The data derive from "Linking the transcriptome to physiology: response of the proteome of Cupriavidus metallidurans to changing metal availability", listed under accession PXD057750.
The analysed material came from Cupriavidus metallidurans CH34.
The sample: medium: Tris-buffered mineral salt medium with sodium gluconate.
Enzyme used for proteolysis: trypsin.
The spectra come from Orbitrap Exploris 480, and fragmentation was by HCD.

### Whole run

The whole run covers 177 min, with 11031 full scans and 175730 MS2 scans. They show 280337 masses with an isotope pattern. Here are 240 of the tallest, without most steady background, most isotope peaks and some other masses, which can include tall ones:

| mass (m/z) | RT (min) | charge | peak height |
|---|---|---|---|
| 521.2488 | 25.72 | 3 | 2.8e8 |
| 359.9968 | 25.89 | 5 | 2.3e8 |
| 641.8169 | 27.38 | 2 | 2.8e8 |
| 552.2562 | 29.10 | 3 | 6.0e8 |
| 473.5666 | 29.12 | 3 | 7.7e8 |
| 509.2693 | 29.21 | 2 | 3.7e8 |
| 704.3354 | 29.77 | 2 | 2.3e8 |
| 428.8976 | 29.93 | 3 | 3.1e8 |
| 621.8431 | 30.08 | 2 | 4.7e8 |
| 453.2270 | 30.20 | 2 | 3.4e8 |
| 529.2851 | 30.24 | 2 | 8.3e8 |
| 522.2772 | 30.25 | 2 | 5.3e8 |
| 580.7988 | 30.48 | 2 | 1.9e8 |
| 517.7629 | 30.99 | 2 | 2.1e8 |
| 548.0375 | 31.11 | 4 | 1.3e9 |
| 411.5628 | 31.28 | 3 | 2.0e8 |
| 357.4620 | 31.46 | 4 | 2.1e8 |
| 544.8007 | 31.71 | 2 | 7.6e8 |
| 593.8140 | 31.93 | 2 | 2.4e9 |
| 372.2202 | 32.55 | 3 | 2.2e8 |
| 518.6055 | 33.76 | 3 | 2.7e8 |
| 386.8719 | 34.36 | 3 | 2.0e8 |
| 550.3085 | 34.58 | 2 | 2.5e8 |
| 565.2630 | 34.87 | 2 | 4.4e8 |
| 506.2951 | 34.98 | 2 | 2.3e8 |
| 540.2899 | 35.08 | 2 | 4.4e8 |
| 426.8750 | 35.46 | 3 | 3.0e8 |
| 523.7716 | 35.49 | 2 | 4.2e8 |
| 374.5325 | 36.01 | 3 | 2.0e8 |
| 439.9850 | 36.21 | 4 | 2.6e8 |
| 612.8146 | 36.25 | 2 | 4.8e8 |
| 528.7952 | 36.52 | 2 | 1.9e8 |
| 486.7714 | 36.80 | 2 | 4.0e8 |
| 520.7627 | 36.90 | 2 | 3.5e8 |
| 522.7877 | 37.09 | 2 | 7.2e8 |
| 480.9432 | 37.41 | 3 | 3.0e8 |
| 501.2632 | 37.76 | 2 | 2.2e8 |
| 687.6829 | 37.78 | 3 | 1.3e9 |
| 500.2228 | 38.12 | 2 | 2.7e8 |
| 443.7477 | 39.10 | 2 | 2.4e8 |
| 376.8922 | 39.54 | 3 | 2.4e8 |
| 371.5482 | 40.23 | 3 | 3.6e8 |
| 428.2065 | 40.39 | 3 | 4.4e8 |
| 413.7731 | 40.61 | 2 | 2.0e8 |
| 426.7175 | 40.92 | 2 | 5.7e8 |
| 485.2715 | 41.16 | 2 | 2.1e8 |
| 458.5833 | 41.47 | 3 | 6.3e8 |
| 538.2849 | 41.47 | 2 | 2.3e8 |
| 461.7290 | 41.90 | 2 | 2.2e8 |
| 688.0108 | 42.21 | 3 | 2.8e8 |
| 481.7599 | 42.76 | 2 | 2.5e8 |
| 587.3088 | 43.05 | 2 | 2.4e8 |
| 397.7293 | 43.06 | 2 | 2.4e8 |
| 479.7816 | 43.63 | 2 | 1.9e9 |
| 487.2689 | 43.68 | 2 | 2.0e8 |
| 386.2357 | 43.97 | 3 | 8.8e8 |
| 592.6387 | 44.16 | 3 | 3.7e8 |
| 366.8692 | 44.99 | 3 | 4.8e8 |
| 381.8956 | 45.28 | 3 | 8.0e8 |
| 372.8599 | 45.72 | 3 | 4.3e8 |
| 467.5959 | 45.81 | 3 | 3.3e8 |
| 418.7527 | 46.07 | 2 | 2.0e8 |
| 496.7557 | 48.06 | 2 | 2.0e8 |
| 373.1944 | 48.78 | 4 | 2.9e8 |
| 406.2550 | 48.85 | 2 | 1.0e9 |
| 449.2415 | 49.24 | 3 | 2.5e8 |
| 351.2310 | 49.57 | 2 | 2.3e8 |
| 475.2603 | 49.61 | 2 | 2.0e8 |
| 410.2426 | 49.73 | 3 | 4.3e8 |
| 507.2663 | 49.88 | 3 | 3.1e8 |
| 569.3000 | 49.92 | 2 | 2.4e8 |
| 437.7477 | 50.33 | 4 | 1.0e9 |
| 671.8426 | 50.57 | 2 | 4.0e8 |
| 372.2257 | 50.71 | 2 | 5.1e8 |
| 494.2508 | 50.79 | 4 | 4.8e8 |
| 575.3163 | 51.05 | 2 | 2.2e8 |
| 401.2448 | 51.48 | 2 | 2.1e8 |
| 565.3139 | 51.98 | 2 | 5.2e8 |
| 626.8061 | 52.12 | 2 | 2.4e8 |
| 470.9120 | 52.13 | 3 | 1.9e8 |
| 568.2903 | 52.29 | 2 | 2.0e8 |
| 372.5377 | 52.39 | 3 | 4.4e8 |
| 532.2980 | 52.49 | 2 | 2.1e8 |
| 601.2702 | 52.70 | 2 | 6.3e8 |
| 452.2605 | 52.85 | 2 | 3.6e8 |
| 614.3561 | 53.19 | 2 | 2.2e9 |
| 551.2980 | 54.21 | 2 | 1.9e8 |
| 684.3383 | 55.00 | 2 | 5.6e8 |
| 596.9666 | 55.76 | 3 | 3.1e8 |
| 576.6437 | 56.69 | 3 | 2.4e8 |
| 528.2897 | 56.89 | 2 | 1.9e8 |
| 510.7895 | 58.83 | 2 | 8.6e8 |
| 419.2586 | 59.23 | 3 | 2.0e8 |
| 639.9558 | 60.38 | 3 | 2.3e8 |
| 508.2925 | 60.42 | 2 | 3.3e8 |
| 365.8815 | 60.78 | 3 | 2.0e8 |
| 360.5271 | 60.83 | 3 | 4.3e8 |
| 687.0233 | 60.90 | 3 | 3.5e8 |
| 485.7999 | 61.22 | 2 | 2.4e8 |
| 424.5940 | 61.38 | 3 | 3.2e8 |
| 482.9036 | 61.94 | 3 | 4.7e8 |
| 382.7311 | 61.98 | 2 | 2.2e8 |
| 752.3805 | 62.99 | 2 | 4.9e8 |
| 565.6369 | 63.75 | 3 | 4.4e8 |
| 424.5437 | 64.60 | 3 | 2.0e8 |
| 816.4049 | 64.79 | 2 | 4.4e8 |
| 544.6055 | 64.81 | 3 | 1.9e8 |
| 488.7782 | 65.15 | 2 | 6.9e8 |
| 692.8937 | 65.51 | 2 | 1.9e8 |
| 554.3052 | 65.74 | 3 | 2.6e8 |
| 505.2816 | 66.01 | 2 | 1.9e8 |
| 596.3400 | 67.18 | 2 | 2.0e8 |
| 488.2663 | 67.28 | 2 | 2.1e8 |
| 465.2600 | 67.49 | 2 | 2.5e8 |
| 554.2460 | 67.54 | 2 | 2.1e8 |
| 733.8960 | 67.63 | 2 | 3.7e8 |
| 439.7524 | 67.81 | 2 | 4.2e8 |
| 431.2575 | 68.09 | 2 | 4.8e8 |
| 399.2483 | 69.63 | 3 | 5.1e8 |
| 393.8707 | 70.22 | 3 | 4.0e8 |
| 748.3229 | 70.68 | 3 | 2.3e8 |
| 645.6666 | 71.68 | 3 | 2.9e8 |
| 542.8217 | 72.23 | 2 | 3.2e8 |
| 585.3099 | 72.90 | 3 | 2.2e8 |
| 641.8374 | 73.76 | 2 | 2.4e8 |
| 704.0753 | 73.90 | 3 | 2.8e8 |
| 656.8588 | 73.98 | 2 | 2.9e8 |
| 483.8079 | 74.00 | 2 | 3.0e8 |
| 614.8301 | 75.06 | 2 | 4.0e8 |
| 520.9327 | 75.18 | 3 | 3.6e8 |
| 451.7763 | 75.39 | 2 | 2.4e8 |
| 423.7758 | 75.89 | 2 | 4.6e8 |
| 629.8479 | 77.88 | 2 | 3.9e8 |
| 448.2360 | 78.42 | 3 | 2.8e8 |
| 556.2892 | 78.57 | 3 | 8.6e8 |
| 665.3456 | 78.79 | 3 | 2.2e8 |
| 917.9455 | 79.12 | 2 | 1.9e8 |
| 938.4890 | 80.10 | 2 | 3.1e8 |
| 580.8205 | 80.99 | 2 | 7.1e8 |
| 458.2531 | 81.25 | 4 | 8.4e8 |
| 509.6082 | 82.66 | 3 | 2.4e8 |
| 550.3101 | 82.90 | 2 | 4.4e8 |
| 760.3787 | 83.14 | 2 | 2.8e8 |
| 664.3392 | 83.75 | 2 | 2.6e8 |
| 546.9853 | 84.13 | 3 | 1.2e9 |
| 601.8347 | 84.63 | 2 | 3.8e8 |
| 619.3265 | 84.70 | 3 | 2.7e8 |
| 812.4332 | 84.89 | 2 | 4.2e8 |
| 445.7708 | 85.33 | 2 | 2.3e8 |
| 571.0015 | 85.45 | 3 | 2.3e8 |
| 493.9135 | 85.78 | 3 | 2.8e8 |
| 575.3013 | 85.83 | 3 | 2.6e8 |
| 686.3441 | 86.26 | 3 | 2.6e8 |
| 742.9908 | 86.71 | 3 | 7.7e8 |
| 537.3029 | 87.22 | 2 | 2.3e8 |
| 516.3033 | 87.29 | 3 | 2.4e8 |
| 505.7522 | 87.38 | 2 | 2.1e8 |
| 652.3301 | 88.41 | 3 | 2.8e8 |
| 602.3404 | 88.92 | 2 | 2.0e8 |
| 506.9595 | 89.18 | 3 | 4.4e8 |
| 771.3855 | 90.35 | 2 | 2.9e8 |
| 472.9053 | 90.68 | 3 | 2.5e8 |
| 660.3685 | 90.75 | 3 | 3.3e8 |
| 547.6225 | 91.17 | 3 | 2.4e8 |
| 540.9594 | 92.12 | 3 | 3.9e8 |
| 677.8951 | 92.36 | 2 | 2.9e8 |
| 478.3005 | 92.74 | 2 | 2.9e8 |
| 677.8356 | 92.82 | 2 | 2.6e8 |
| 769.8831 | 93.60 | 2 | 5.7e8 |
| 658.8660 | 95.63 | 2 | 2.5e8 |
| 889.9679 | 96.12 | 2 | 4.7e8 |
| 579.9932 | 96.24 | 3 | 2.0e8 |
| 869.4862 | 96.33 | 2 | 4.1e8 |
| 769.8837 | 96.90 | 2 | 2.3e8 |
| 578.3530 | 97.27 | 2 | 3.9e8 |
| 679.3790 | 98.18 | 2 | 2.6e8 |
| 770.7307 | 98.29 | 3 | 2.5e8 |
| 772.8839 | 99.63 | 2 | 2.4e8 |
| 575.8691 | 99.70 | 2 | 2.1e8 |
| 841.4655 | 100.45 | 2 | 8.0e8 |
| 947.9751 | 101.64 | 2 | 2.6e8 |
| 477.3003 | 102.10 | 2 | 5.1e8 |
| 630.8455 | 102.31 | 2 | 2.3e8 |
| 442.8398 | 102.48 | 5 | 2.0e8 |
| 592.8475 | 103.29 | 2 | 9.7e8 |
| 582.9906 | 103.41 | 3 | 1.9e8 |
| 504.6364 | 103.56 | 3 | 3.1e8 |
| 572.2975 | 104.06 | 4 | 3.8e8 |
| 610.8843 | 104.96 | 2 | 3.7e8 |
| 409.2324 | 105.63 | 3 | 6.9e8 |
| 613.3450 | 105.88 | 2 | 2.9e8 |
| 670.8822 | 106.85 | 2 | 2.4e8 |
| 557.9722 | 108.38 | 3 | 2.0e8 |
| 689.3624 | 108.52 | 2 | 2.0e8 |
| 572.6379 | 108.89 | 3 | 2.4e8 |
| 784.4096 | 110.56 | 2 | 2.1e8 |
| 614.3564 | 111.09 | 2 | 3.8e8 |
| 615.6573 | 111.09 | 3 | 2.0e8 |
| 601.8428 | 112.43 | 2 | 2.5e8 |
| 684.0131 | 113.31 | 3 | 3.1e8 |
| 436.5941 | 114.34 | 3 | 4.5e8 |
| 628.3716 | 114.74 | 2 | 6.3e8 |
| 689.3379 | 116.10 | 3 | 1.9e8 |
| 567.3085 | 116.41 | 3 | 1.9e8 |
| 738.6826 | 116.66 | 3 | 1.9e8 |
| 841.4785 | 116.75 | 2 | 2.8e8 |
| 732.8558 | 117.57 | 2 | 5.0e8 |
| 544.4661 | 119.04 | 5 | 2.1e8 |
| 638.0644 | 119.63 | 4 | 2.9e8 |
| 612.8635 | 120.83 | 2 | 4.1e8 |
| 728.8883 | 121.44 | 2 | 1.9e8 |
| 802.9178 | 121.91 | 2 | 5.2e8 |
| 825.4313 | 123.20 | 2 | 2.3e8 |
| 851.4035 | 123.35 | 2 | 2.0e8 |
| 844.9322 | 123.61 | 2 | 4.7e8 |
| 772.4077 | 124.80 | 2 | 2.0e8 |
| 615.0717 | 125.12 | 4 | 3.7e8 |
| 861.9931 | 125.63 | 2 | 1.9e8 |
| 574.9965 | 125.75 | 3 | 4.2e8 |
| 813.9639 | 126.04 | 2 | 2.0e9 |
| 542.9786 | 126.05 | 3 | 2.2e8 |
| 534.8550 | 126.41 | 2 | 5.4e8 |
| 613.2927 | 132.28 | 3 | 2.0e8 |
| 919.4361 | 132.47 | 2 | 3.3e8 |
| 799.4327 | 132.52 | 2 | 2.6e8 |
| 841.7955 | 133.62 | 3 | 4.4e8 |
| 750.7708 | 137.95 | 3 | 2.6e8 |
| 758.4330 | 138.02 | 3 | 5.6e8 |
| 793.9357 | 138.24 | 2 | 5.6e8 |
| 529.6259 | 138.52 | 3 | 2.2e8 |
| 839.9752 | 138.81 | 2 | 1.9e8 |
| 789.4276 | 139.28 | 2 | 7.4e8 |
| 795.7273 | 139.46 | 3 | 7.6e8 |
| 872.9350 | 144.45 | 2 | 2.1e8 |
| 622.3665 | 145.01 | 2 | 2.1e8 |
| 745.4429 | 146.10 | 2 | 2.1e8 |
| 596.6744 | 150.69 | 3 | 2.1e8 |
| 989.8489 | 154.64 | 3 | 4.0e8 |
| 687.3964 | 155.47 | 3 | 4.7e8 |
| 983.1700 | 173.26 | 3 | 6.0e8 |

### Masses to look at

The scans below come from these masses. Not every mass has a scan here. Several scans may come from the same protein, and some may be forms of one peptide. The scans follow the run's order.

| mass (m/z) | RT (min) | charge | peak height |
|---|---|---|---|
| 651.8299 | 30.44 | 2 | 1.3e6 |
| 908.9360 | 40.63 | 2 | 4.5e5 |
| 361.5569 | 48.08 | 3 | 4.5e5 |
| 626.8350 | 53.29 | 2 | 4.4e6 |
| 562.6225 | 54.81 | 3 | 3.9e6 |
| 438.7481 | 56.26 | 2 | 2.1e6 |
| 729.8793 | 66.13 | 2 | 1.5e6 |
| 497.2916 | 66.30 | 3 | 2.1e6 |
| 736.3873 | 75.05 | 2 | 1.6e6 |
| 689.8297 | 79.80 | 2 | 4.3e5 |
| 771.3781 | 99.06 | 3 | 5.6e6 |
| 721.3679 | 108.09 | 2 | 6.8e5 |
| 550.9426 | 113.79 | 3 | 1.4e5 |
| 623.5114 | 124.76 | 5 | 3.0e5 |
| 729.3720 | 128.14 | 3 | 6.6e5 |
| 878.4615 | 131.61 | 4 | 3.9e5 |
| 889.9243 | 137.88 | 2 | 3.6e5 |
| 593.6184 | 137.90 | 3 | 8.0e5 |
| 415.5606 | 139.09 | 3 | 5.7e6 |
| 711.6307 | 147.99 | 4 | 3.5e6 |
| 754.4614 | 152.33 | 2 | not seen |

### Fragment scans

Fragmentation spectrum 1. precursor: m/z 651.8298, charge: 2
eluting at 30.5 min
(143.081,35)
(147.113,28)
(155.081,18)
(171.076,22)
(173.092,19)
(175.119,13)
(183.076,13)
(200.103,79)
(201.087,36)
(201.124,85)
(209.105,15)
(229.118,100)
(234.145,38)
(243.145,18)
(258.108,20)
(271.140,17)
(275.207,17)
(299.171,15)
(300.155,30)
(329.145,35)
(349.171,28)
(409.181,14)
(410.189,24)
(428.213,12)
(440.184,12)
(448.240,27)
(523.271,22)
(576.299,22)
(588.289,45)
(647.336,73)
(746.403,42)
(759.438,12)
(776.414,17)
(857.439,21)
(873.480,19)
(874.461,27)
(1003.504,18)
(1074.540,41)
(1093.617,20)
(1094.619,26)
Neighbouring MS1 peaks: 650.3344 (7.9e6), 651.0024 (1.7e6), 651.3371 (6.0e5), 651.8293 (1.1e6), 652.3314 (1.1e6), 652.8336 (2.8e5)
Peptide matches: {"VEAEQVAQVDSK": "99%"}
Peak annotations:
| m/z | ion |
|---|---|
| 147.113 | y1 |
| 234.145 | y2 |
| 349.171 | y3 |
| 448.240 | y4 |
| 576.299 | y5 |
| 647.336 | y6 |
| 746.403 | y7 |
| 874.461 | y8 |
| 1003.504 | y9 |
| 1074.540 | y10 |
| 229.118 | b2 |
| 300.155 | b3 |
| 857.439 | y8-NH3 |
| 201.124 | a2 |
| 173.092 | int(EA-CO) |
| 183.076 | int(EA-H2O) |
| 200.103 | int(AQ) |
| 201.087 | int(EA) |
| 258.108 | int(EQ) |
| 299.171 | int(QVA) |
| 329.145 | int(AEQ) |
| 428.213 | int(AEQV) |

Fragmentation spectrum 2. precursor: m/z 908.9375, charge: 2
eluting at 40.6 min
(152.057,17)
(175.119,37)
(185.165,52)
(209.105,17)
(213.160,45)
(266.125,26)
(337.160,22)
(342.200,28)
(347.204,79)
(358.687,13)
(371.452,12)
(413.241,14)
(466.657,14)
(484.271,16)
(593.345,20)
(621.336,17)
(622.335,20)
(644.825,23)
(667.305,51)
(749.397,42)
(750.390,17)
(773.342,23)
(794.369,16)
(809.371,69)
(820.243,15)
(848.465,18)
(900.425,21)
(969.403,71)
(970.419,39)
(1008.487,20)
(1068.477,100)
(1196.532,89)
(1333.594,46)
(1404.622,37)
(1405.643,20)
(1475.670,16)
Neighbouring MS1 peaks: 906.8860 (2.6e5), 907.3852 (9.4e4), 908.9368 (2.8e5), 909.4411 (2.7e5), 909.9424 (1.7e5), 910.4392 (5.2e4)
Peptide matches: {"DLLAASHENGEISFEGK": "50%", "DLLAAHSENGEISFEGK": "10%", "LVEAAHQVC[Carbamidomethyl]PYSNATR with an M+1 precursor": "10%"}
Peak annotations (best match):
| m/z | ion |
|---|---|
| 1333.594 | y12 |
| 667.305 | y12²⁺ |
| 1404.622 | y13 |
| 1475.670 | y14 |
| 342.200 | b3 |
| 413.241 | b4 |
| 484.271 | b5 |
| 1008.487 | b10 |
| 900.425 | precursor-NH3²⁺ |

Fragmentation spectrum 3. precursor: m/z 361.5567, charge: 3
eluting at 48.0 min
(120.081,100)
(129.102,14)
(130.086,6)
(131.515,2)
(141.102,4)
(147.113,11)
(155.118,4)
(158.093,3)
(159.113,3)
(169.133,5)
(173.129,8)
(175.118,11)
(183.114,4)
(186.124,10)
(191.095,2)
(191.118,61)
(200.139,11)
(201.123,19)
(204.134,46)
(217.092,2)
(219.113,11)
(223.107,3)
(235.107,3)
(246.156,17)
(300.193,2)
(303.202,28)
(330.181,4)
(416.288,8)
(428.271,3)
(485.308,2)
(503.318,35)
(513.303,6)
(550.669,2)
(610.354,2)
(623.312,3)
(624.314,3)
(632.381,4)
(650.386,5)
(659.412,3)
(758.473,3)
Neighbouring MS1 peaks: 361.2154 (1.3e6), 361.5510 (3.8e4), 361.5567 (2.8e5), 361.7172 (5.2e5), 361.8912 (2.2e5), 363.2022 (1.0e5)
Peptide matches: no reliable match

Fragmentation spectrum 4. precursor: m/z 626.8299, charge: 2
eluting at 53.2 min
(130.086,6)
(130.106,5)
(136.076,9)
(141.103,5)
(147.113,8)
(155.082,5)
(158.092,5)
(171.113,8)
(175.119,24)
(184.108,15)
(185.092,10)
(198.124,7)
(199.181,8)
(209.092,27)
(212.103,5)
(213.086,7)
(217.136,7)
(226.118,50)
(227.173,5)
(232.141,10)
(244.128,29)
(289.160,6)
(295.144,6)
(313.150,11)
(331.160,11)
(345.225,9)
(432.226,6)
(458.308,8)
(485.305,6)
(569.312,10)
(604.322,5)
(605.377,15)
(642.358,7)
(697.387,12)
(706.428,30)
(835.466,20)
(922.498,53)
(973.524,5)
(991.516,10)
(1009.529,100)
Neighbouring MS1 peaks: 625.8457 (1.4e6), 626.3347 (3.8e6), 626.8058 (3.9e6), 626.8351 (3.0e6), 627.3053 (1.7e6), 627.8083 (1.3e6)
Peptide matches: {"DKSSETFILGR": "99%"}
Peak annotations:
| m/z | ion |
|---|---|
| 175.119 | y1 |
| 232.141 | y2 |
| 345.225 | y3 |
| 458.308 | y4 |
| 605.377 | y5 |
| 706.428 | y6 |
| 835.466 | y7 |
| 922.498 | y8 |
| 1009.529 | y9 |
| 569.312 | y10²⁺ |
| 244.128 | b2 |
| 331.160 | b3 |
| 158.092 | y1-NH3 |
| 991.516 | y9-H2O |
| 226.118 | b2-H2O |
| 313.150 | b3-H2O |
| 171.113 | int(LG) |

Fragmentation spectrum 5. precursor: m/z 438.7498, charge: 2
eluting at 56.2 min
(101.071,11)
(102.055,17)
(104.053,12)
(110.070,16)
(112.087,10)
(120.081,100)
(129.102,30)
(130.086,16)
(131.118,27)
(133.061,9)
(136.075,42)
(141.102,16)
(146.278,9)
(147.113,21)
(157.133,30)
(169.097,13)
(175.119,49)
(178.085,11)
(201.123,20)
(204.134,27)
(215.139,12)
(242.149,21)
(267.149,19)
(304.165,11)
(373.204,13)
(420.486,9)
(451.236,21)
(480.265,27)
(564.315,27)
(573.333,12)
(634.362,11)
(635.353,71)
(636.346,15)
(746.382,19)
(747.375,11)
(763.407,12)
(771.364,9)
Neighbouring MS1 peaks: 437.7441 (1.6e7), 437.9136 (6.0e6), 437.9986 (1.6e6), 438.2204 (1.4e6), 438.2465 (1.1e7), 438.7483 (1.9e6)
Peptide matches: {"LQALFER": "99%"}
Peak annotations:
| m/z | ion |
|---|---|
| 175.119 | y1 |
| 304.165 | y2 |
| 451.236 | y3 |
| 564.315 | y4 |
| 635.353 | y5 |
| 763.407 | y6 |
| 242.149 | b2 |
| 573.333 | b5 |
| 746.382 | y6-NH3 |
| 373.204 | y6-H2O²⁺ |
| 101.071 | Imm-Q |
| 102.055 | Imm-E |
| 112.087 | Imm-R-NH3 |
| 120.081 | Imm-F |

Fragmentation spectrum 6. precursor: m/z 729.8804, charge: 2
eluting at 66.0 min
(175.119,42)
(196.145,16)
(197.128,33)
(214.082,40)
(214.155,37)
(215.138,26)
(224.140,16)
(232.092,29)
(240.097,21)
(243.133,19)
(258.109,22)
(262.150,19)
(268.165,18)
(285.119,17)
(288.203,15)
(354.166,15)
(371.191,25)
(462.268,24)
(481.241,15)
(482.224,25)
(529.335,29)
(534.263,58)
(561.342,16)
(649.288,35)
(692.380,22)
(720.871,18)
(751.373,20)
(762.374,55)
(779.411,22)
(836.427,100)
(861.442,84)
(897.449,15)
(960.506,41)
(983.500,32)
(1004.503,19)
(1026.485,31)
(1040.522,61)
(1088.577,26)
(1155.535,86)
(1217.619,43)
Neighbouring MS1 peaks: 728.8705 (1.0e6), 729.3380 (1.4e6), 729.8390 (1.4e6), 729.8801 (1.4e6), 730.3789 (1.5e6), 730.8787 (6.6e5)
Peptide matches: {"QLEQVVLDASGGSR": "99%"}
Peak annotations:
| m/z | ion |
|---|---|
| 175.119 | y1 |
| 262.150 | y2 |
| 534.263 | y6 |
| 649.288 | y7 |
| 762.374 | y8 |
| 861.442 | y9 |
| 960.506 | y10 |
| 1088.577 | y11 |
| 1217.619 | y12 |
| 371.191 | b3 |
| 224.140 | b2-H2O |
| 354.166 | b3-NH3 |
| 481.241 | b4-H2O |
| 482.224 | b4-NH3 |
| 214.155 | a2 |
| 720.871 | precursor-H2O²⁺ |
| 215.138 | int(LE-CO) |
| 240.097 | int(EQ-H2O) |
| 243.133 | int(LE) |
| 258.109 | int(EQ) |
Further peaks fit a co-eluting peptide: SGSADGFGSMVTVSR (2+), giving b3 232.092, y4 462.268, y6 692.380, y7 779.411, y8 836.427, y9 983.500, y10 1040.522

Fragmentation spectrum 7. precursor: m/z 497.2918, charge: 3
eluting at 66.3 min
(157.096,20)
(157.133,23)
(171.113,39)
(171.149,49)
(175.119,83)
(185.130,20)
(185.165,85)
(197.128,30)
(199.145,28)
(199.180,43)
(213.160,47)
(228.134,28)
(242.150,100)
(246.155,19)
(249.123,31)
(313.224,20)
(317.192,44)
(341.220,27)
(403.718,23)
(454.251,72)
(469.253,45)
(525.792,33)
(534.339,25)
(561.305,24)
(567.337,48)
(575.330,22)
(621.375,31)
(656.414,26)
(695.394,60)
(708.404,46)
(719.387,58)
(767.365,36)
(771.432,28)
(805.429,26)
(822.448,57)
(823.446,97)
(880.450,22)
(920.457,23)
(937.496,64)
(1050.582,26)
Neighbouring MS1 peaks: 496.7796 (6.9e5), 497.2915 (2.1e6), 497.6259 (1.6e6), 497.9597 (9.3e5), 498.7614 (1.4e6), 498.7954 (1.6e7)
Peptide matches: {"GALVVLNQQIHAAR": "99%"}
Peak annotations:
| m/z | ion |
|---|---|
| 175.119 | y1 |
| 246.155 | y2 |
| 317.192 | y3 |
| 454.251 | y4 |
| 567.337 | y5 |
| 695.394 | y6 |
| 823.446 | y7 |
| 937.496 | y8 |
| 469.253 | y8²⁺ |
| 1050.582 | y9 |
| 525.792 | y9²⁺ |
| 575.330 | y10²⁺ |
| 242.150 | b3 |
| 341.220 | b4 |
| 403.718 | y7-NH3²⁺ |
| 920.457 | y8-NH3 |
| 708.404 | y13-NH3²⁺ |
| 313.224 | a4 |
| 157.133 | int(AL-CO) |
| 171.149 | int(VV-CO) |
| 185.130 | int(AL) |
| 185.165 | int(LV-CO) |
| 199.145 | int(VV) |
| 213.160 | int(LV) |
| 228.134 | int(LN) |

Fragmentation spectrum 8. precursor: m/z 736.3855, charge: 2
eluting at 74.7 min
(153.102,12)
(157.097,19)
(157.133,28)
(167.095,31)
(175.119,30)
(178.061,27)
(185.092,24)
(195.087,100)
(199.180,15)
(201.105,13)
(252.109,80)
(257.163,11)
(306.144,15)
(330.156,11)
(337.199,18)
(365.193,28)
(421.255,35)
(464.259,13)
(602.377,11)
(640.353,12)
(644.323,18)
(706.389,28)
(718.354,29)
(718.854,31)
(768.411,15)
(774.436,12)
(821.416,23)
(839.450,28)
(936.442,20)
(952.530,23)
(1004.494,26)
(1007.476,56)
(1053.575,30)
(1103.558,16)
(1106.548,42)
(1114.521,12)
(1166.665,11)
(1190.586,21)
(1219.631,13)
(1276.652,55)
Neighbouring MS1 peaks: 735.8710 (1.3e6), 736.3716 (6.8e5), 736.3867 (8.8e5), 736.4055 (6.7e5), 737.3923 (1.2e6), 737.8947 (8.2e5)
Peptide matches: no confident match

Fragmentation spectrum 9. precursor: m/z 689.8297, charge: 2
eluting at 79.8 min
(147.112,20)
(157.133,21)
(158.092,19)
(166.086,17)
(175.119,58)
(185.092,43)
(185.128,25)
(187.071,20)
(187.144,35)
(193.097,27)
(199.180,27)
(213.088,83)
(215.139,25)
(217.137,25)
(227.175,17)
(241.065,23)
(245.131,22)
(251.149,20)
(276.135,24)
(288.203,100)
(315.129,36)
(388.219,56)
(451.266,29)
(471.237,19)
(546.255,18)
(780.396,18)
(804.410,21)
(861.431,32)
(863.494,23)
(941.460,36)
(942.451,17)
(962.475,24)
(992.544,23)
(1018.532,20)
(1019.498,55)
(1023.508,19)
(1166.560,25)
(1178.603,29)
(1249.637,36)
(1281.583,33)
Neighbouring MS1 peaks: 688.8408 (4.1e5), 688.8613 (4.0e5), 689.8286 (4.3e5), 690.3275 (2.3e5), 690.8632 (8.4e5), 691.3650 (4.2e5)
Peptide matches: no reliable match

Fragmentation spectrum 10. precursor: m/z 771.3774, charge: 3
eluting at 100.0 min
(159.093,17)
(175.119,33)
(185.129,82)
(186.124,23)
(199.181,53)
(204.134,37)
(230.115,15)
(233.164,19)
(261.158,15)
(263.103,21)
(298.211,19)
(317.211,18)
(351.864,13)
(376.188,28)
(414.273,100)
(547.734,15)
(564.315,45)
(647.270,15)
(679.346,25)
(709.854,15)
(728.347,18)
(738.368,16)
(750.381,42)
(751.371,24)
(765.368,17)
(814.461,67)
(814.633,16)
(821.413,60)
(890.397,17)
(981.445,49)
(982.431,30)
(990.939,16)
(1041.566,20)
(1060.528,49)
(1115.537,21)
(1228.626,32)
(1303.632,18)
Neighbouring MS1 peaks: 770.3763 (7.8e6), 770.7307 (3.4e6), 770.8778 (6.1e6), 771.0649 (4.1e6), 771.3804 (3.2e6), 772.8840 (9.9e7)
Peptide matches: unidentified

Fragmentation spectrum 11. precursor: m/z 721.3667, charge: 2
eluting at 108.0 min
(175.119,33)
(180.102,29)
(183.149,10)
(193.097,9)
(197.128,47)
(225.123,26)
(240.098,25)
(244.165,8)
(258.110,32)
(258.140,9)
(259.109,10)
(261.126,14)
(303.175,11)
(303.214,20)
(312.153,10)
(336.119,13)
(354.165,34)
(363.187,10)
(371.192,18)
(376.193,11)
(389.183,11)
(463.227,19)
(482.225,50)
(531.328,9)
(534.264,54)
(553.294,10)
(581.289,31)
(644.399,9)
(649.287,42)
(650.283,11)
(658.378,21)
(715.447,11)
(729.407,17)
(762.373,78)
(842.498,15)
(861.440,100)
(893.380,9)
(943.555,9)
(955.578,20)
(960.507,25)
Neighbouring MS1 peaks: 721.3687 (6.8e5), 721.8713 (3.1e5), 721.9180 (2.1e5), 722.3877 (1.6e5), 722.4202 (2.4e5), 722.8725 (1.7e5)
Compared with scan 6, this peptide measures about 17.03 Da lighter. The peaks in common include that scan's y1, y6, y7, y8, y9 and y10. Moved by the same mass: scan 6's b3 to 354.165.
Peptide matches: {"[Gln->pyro-Glu]-QLEQVVLDASGGSR": "99%"}
Peak annotations:
| m/z | ion |
|---|---|
| 175.119 | y1 |
| 376.193 | y4 |
| 463.227 | y5 |
| 534.264 | y6 |
| 649.287 | y7 |
| 762.373 | y8 |
| 861.440 | y9 |
| 960.507 | y10 |
| 225.123 | b2 |
| 354.165 | b3 |
| 482.225 | b4 |
| 581.289 | b5 |
| 197.128 | a2 |
| 553.294 | a5 |
| 240.098 | int(EQ-H2O) |
| 258.110 | int(EQ) |
| 371.192 | int(LEQ) |
Further peaks fit a co-eluting peptide: LM[Oxidation]QVLLAPVVSEK (2+), giving b2 261.126, y3 363.187, b3 389.183, y6 658.378, y8 842.498, y9 955.578

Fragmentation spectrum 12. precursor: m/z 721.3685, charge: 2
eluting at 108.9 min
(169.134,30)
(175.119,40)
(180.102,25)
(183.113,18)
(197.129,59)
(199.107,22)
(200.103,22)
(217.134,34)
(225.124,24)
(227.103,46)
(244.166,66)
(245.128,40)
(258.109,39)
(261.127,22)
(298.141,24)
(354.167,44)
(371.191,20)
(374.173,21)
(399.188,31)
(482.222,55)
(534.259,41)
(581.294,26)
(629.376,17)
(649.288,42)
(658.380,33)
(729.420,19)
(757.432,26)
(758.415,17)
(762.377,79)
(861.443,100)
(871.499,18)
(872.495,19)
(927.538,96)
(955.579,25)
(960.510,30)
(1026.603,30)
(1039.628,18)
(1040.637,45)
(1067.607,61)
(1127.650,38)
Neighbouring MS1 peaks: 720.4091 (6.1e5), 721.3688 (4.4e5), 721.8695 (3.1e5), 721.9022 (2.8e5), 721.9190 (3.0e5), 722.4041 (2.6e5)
The same precursor as scan 11. The peaks in common include that scan's b4, b5, y1, y6, y7, y8, y9 and y10.
Peptide matches: {"[Gln->pyro-Glu]-QLEQVVLDASGGSR": "99%"}
Peak annotations:
| m/z | ion |
|---|---|
| 175.119 | y1 |
| 534.259 | y6 |
| 649.288 | y7 |
| 762.377 | y8 |
| 861.443 | y9 |
| 960.510 | y10 |
| 225.124 | b2 |
| 354.167 | b3 |
| 482.222 | b4 |
| 581.294 | b5 |
| 197.129 | a2 |
| 371.191 | int(LEQ) |
Further peaks fit a co-eluting peptide: DTVTVGIQNLLNR (2+), giving y5 629.376, y6 757.432, y8 927.538, y9 1026.603, y10 1127.650

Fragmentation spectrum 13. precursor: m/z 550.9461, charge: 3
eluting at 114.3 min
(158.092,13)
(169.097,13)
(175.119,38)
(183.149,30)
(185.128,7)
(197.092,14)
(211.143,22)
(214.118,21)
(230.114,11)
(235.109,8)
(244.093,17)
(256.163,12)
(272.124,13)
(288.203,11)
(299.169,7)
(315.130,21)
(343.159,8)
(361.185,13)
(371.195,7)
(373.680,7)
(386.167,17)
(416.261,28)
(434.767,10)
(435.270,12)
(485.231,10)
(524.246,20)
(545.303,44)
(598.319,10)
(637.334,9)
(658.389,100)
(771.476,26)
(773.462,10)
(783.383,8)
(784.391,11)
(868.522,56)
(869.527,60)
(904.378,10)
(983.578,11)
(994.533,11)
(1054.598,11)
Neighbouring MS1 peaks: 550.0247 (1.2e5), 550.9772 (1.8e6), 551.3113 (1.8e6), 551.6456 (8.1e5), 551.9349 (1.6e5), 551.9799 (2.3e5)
Peptide matches: no reliable match

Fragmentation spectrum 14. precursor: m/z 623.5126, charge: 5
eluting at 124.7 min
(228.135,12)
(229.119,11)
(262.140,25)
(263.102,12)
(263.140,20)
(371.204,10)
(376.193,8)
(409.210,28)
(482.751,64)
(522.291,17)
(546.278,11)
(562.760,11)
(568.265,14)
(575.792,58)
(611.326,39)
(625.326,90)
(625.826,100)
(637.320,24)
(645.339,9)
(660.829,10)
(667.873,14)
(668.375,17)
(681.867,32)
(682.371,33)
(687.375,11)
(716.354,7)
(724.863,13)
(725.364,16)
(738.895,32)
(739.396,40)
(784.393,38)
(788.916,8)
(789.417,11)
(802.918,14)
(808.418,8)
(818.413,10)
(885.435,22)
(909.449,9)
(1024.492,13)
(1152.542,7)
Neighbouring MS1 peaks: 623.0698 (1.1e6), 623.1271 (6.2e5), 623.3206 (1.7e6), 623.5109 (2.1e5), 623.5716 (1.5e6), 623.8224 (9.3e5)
Peptide matches: {"AHTSAVDAFHSPVAGPLGFVQDTYVHFSR": "90%"}
Peak annotations:
| m/z | ion |
|---|---|
| 546.278 | y4 |
| 645.339 | y5 |
| 808.418 | y6 |
| 909.449 | y7 |
| 1024.492 | y8 |
| 1152.542 | y9 |
| 562.760 | b11²⁺ |
| 660.829 | b13²⁺ |
| 724.863 | b15²⁺ |
| 568.265 | y9-NH3²⁺ |
| 725.364 | b15²⁺ isotope |
Further peaks fit a co-eluting peptide: VDRPGARPDWVINQTFDLFDK (4+), giving y2 262.140, b3 371.204, y3 409.210, y4 522.291, y5 637.320, y6 784.393, y7 885.435

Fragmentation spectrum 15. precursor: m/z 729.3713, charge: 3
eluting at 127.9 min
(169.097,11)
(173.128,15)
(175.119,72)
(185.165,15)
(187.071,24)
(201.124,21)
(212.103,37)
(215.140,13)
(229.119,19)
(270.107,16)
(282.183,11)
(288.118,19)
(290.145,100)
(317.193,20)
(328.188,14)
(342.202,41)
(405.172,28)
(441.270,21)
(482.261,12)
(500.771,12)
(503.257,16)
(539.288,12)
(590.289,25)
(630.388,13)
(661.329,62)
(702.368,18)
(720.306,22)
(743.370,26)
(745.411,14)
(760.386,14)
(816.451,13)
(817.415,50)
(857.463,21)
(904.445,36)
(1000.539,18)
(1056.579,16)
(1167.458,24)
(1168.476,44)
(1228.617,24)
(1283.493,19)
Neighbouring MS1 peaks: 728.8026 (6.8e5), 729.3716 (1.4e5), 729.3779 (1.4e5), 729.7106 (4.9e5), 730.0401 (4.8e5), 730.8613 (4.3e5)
Peptide matches: {"IDLVISDMAPNLSGVASADAAR": "90%"}
Peak annotations:
| m/z | ion |
|---|---|
| 175.119 | y1 |
| 317.193 | y3 |
| 503.257 | y5 |
| 590.289 | y6 |
| 661.329 | y7 |
| 817.415 | y9 |
| 904.445 | y10 |
| 1228.617 | y13 |
| 229.119 | b2 |
| 342.202 | b3 |
| 441.270 | b4 |
| 743.370 | y8-NH3 |
| 201.124 | a2 |
| 169.097 | int(AP) |
| 187.071 | int(AD) |
| 212.103 | int(PN) |
| 328.188 | int(DLV) |

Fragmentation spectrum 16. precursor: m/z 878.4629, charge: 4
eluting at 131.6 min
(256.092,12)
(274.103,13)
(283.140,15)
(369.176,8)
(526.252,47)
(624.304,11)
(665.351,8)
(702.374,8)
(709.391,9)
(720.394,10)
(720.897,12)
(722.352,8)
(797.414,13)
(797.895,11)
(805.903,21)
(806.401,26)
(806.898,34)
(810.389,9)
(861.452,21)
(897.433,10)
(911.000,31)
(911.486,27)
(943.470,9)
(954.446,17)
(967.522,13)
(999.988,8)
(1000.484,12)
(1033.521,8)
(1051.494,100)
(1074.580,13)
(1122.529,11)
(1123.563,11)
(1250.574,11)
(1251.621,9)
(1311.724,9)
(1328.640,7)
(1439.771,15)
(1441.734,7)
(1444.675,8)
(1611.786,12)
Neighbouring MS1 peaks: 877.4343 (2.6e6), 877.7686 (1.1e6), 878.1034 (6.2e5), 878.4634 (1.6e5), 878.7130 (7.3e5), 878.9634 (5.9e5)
Peptide matches: {"LKEIDDQDKLIQPGQVIVDLGAAPGSWSQYAR": "90%"}
Peak annotations:
| m/z | ion |
|---|---|
| 624.304 | y5 |
| 810.389 | y6 |
| 897.433 | y7 |
| 954.446 | y8 |
| 1051.494 | y9 |
| 526.252 | y9²⁺ |
| 1122.529 | y10 |
| 1250.574 | y12 |
| 1311.724 | b11 |
| 1439.771 | b12 |
| 720.394 | b12²⁺ |
| 797.414 | b14²⁺ |
| 861.452 | b15²⁺ |
| 911.000 | b16²⁺ |
| 967.522 | b17²⁺ |
| 1074.580 | b19²⁺ |
| 283.140 | int(QPG) |
| 720.897 | b12²⁺ isotope |

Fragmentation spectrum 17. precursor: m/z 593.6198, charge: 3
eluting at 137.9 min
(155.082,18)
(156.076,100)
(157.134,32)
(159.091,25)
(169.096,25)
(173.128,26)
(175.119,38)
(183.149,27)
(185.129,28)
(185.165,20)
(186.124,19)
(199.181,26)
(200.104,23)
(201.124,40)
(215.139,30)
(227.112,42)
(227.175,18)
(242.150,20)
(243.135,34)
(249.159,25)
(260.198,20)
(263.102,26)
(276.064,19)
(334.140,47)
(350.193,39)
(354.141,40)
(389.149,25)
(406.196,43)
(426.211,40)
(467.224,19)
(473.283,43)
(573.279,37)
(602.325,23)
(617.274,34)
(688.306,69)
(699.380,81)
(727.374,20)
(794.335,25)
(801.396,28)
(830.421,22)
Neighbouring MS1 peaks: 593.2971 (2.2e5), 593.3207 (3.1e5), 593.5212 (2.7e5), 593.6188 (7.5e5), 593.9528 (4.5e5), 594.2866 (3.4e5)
Peptide matches: {"IEYLC[Carbamidomethyl]DLALDFAQAH": "99%"}
Peak annotations:
| m/z | ion |
|---|---|
| 156.076 | y1 |
| 227.112 | y2 |
| 426.211 | y4 |
| 573.279 | y5 |
| 688.306 | y6 |
| 801.396 | y7 |
| 243.135 | b2 |
| 406.196 | b3 |
| 794.335 | b6 |
| 215.139 | a2 |
| 334.140 | int(DFA) |
| 389.149 | int(LC[Carbamidomethyl]D) |

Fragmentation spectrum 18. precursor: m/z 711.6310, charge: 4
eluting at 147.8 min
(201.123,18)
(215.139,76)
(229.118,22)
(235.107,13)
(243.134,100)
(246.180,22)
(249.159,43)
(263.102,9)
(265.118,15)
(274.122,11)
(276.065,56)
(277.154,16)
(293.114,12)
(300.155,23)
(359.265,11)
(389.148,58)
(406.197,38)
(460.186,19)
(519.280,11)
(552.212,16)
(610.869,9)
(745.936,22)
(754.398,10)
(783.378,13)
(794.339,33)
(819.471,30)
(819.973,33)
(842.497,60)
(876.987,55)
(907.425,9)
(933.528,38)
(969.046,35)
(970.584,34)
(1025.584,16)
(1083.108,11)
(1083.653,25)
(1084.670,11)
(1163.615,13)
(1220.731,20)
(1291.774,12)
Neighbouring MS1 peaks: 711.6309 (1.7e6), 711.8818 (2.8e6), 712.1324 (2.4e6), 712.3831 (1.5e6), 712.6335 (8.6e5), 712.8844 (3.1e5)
Against scan 17, the neutral mass is about 1064.66 Da heavier. The peaks in common include scan 17's b2, b3 and b6. Shifted by that mass: scan 17's y1 to 1220.731 (y11 here), y2 to 1291.774 (y12 here).
Peptide matches: {"IEYLC[Carbamidomethyl]DLALDFAQAHLKPEGSLLVK": "99%"}
Peak annotations:
| m/z | ion |
|---|---|
| 246.180 | y2 |
| 359.265 | y3 |
| 842.497 | y8 |
| 970.584 | y9 |
| 1220.731 | y11 |
| 610.869 | y11²⁺ |
| 1291.774 | y12 |
| 745.936 | y14²⁺ |
| 819.471 | y15²⁺ |
| 876.987 | y16²⁺ |
| 933.528 | y17²⁺ |
| 969.046 | y18²⁺ |
| 1025.584 | y19²⁺ |
| 1083.108 | y20²⁺ |
| 243.134 | b2 |
| 406.197 | b3 |
| 519.280 | b4 |
| 794.339 | b6 |
| 907.425 | b7 |
| 215.139 | a2 |
| 201.123 | int(SL) |
| 229.118 | int(DL) |
| 235.107 | int(DF-CO) |
| 249.159 | int(YL-CO) |
| 263.102 | int(DF) |
| 265.118 | int(EY-CO) |
| 274.122 | int(LC[Carbamidomethyl]) |
| 276.065 | int(C[Carbamidomethyl]D) |
| 277.154 | int(YL) |
| 293.114 | int(EY) |
| 300.155 | int(DLA) |
| 389.148 | int(LC[Carbamidomethyl]D) |
| 460.186 | int(C[Carbamidomethyl]DLA) |
| 552.212 | int(YLC[Carbamidomethyl]D) |
| 819.973 | y15²⁺ isotope |

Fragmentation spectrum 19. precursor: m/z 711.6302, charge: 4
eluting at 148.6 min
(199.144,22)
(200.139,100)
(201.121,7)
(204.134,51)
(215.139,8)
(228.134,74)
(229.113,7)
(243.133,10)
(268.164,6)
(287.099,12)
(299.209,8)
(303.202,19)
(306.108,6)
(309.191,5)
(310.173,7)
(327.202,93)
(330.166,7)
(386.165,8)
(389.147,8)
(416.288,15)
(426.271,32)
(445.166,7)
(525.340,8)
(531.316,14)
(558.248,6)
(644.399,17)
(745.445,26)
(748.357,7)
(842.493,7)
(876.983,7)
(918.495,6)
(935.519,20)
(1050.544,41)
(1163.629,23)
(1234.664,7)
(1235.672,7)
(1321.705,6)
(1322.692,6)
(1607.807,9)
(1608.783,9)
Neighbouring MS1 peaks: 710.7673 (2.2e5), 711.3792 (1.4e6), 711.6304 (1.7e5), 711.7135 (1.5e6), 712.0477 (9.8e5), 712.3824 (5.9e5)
Same precursor as scan 18. Shared peaks include scan 18's b2, y8 and y16²⁺.
Peptide matches: {"IEYLC[Carbamidomethyl]DLALDFAQAHLKPEGSLLVK": "60%"}
Peak annotations:
| m/z | ion |
|---|---|
| 745.445 | y7 |
| 842.493 | y8 |
| 876.983 | y16²⁺ |
| 243.133 | b2 |
| 215.139 | a2 |

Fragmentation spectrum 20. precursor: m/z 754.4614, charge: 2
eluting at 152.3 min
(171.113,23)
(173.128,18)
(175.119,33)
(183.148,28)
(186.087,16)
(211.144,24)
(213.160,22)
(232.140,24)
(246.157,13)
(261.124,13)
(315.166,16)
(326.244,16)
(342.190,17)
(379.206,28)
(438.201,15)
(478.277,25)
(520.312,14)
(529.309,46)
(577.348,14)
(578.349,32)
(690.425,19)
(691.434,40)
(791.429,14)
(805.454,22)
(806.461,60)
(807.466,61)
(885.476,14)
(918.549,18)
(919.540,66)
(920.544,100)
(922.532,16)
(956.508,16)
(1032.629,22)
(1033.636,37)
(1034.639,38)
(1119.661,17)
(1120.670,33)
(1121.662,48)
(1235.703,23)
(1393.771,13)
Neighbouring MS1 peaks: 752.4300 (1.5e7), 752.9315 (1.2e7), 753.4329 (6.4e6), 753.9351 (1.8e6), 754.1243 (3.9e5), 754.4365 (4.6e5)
Peptide matches: {"VLLLLALAGDPSLGR": "75%"}
Peak annotations:
| m/z | ion |
|---|---|
| 175.119 | y1 |
| 232.140 | y2 |
| 529.309 | y5 |
| 885.476 | y9 |
| 956.508 | y10 |
| 213.160 | b2 |
| 326.244 | b3 |

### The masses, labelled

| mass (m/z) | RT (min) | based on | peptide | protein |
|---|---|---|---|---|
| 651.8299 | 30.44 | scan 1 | VEAEQVAQVDSK | ansB |
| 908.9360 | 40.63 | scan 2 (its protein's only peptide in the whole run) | DLLAASHENGEISFEGK (only a guess) | ssuD, if the peptide is right (rests on one peptide) |
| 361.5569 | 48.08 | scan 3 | unknown | - |
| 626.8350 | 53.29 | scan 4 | DKSSETFILGR | rlmE |
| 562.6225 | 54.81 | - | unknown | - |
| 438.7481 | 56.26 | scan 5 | LQALFER | ansB |
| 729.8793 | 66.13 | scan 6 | QLEQVVLDASGGSR | rlmE |
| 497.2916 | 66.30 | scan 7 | GALVVLNQQIHAAR | ansB |
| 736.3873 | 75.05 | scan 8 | unknown | - |
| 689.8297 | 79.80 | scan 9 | unknown | - |
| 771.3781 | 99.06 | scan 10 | unknown | - |
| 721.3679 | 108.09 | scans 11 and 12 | [Gln->pyro-Glu]-QLEQVVLDASGGSR | rlmE |
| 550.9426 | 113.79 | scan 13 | unknown | - |
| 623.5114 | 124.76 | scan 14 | AHTSAVDAFHSPVAGPLGFVQDTYVHFSR | ansB |
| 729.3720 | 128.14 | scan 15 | IDLVISDMAPNLSGVASADAAR | rlmE |
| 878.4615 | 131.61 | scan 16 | LKEIDDQDKLIQPGQVIVDLGAAPGSWSQYAR | rlmE |
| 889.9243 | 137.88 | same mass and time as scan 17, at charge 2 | IEYLC[Carbamidomethyl]DLALDFAQAH | rlmE |
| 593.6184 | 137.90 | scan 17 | IEYLC[Carbamidomethyl]DLALDFAQAH | rlmE |
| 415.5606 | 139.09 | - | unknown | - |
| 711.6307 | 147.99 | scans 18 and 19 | IEYLC[Carbamidomethyl]DLALDFAQAHLKPEGSLLVK | rlmE |
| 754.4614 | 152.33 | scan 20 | VLLLLALAGDPSLGR (uncertain) | ansB, if the peptide is right |

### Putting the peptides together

- Scans 1, 5, 7 and 14: 4 peptides of Periplasmic L-asparaginase II (ansB, Q1LLW7). These scans cover residues 53-64, 152-165, 170-198 and 326-332 of its 333 residues. Scan 20 may belong here too.
- Scans 4, 6, 11, 12, 15, 16, 17 and 18: 6 peptides of Ribosomal RNA large subunit methyltransferase E (rlmE, Q1LLA8). These scans cover residues 36-67, 114-174 and 205-215 of its 221 residues. Scan 19 may belong here too.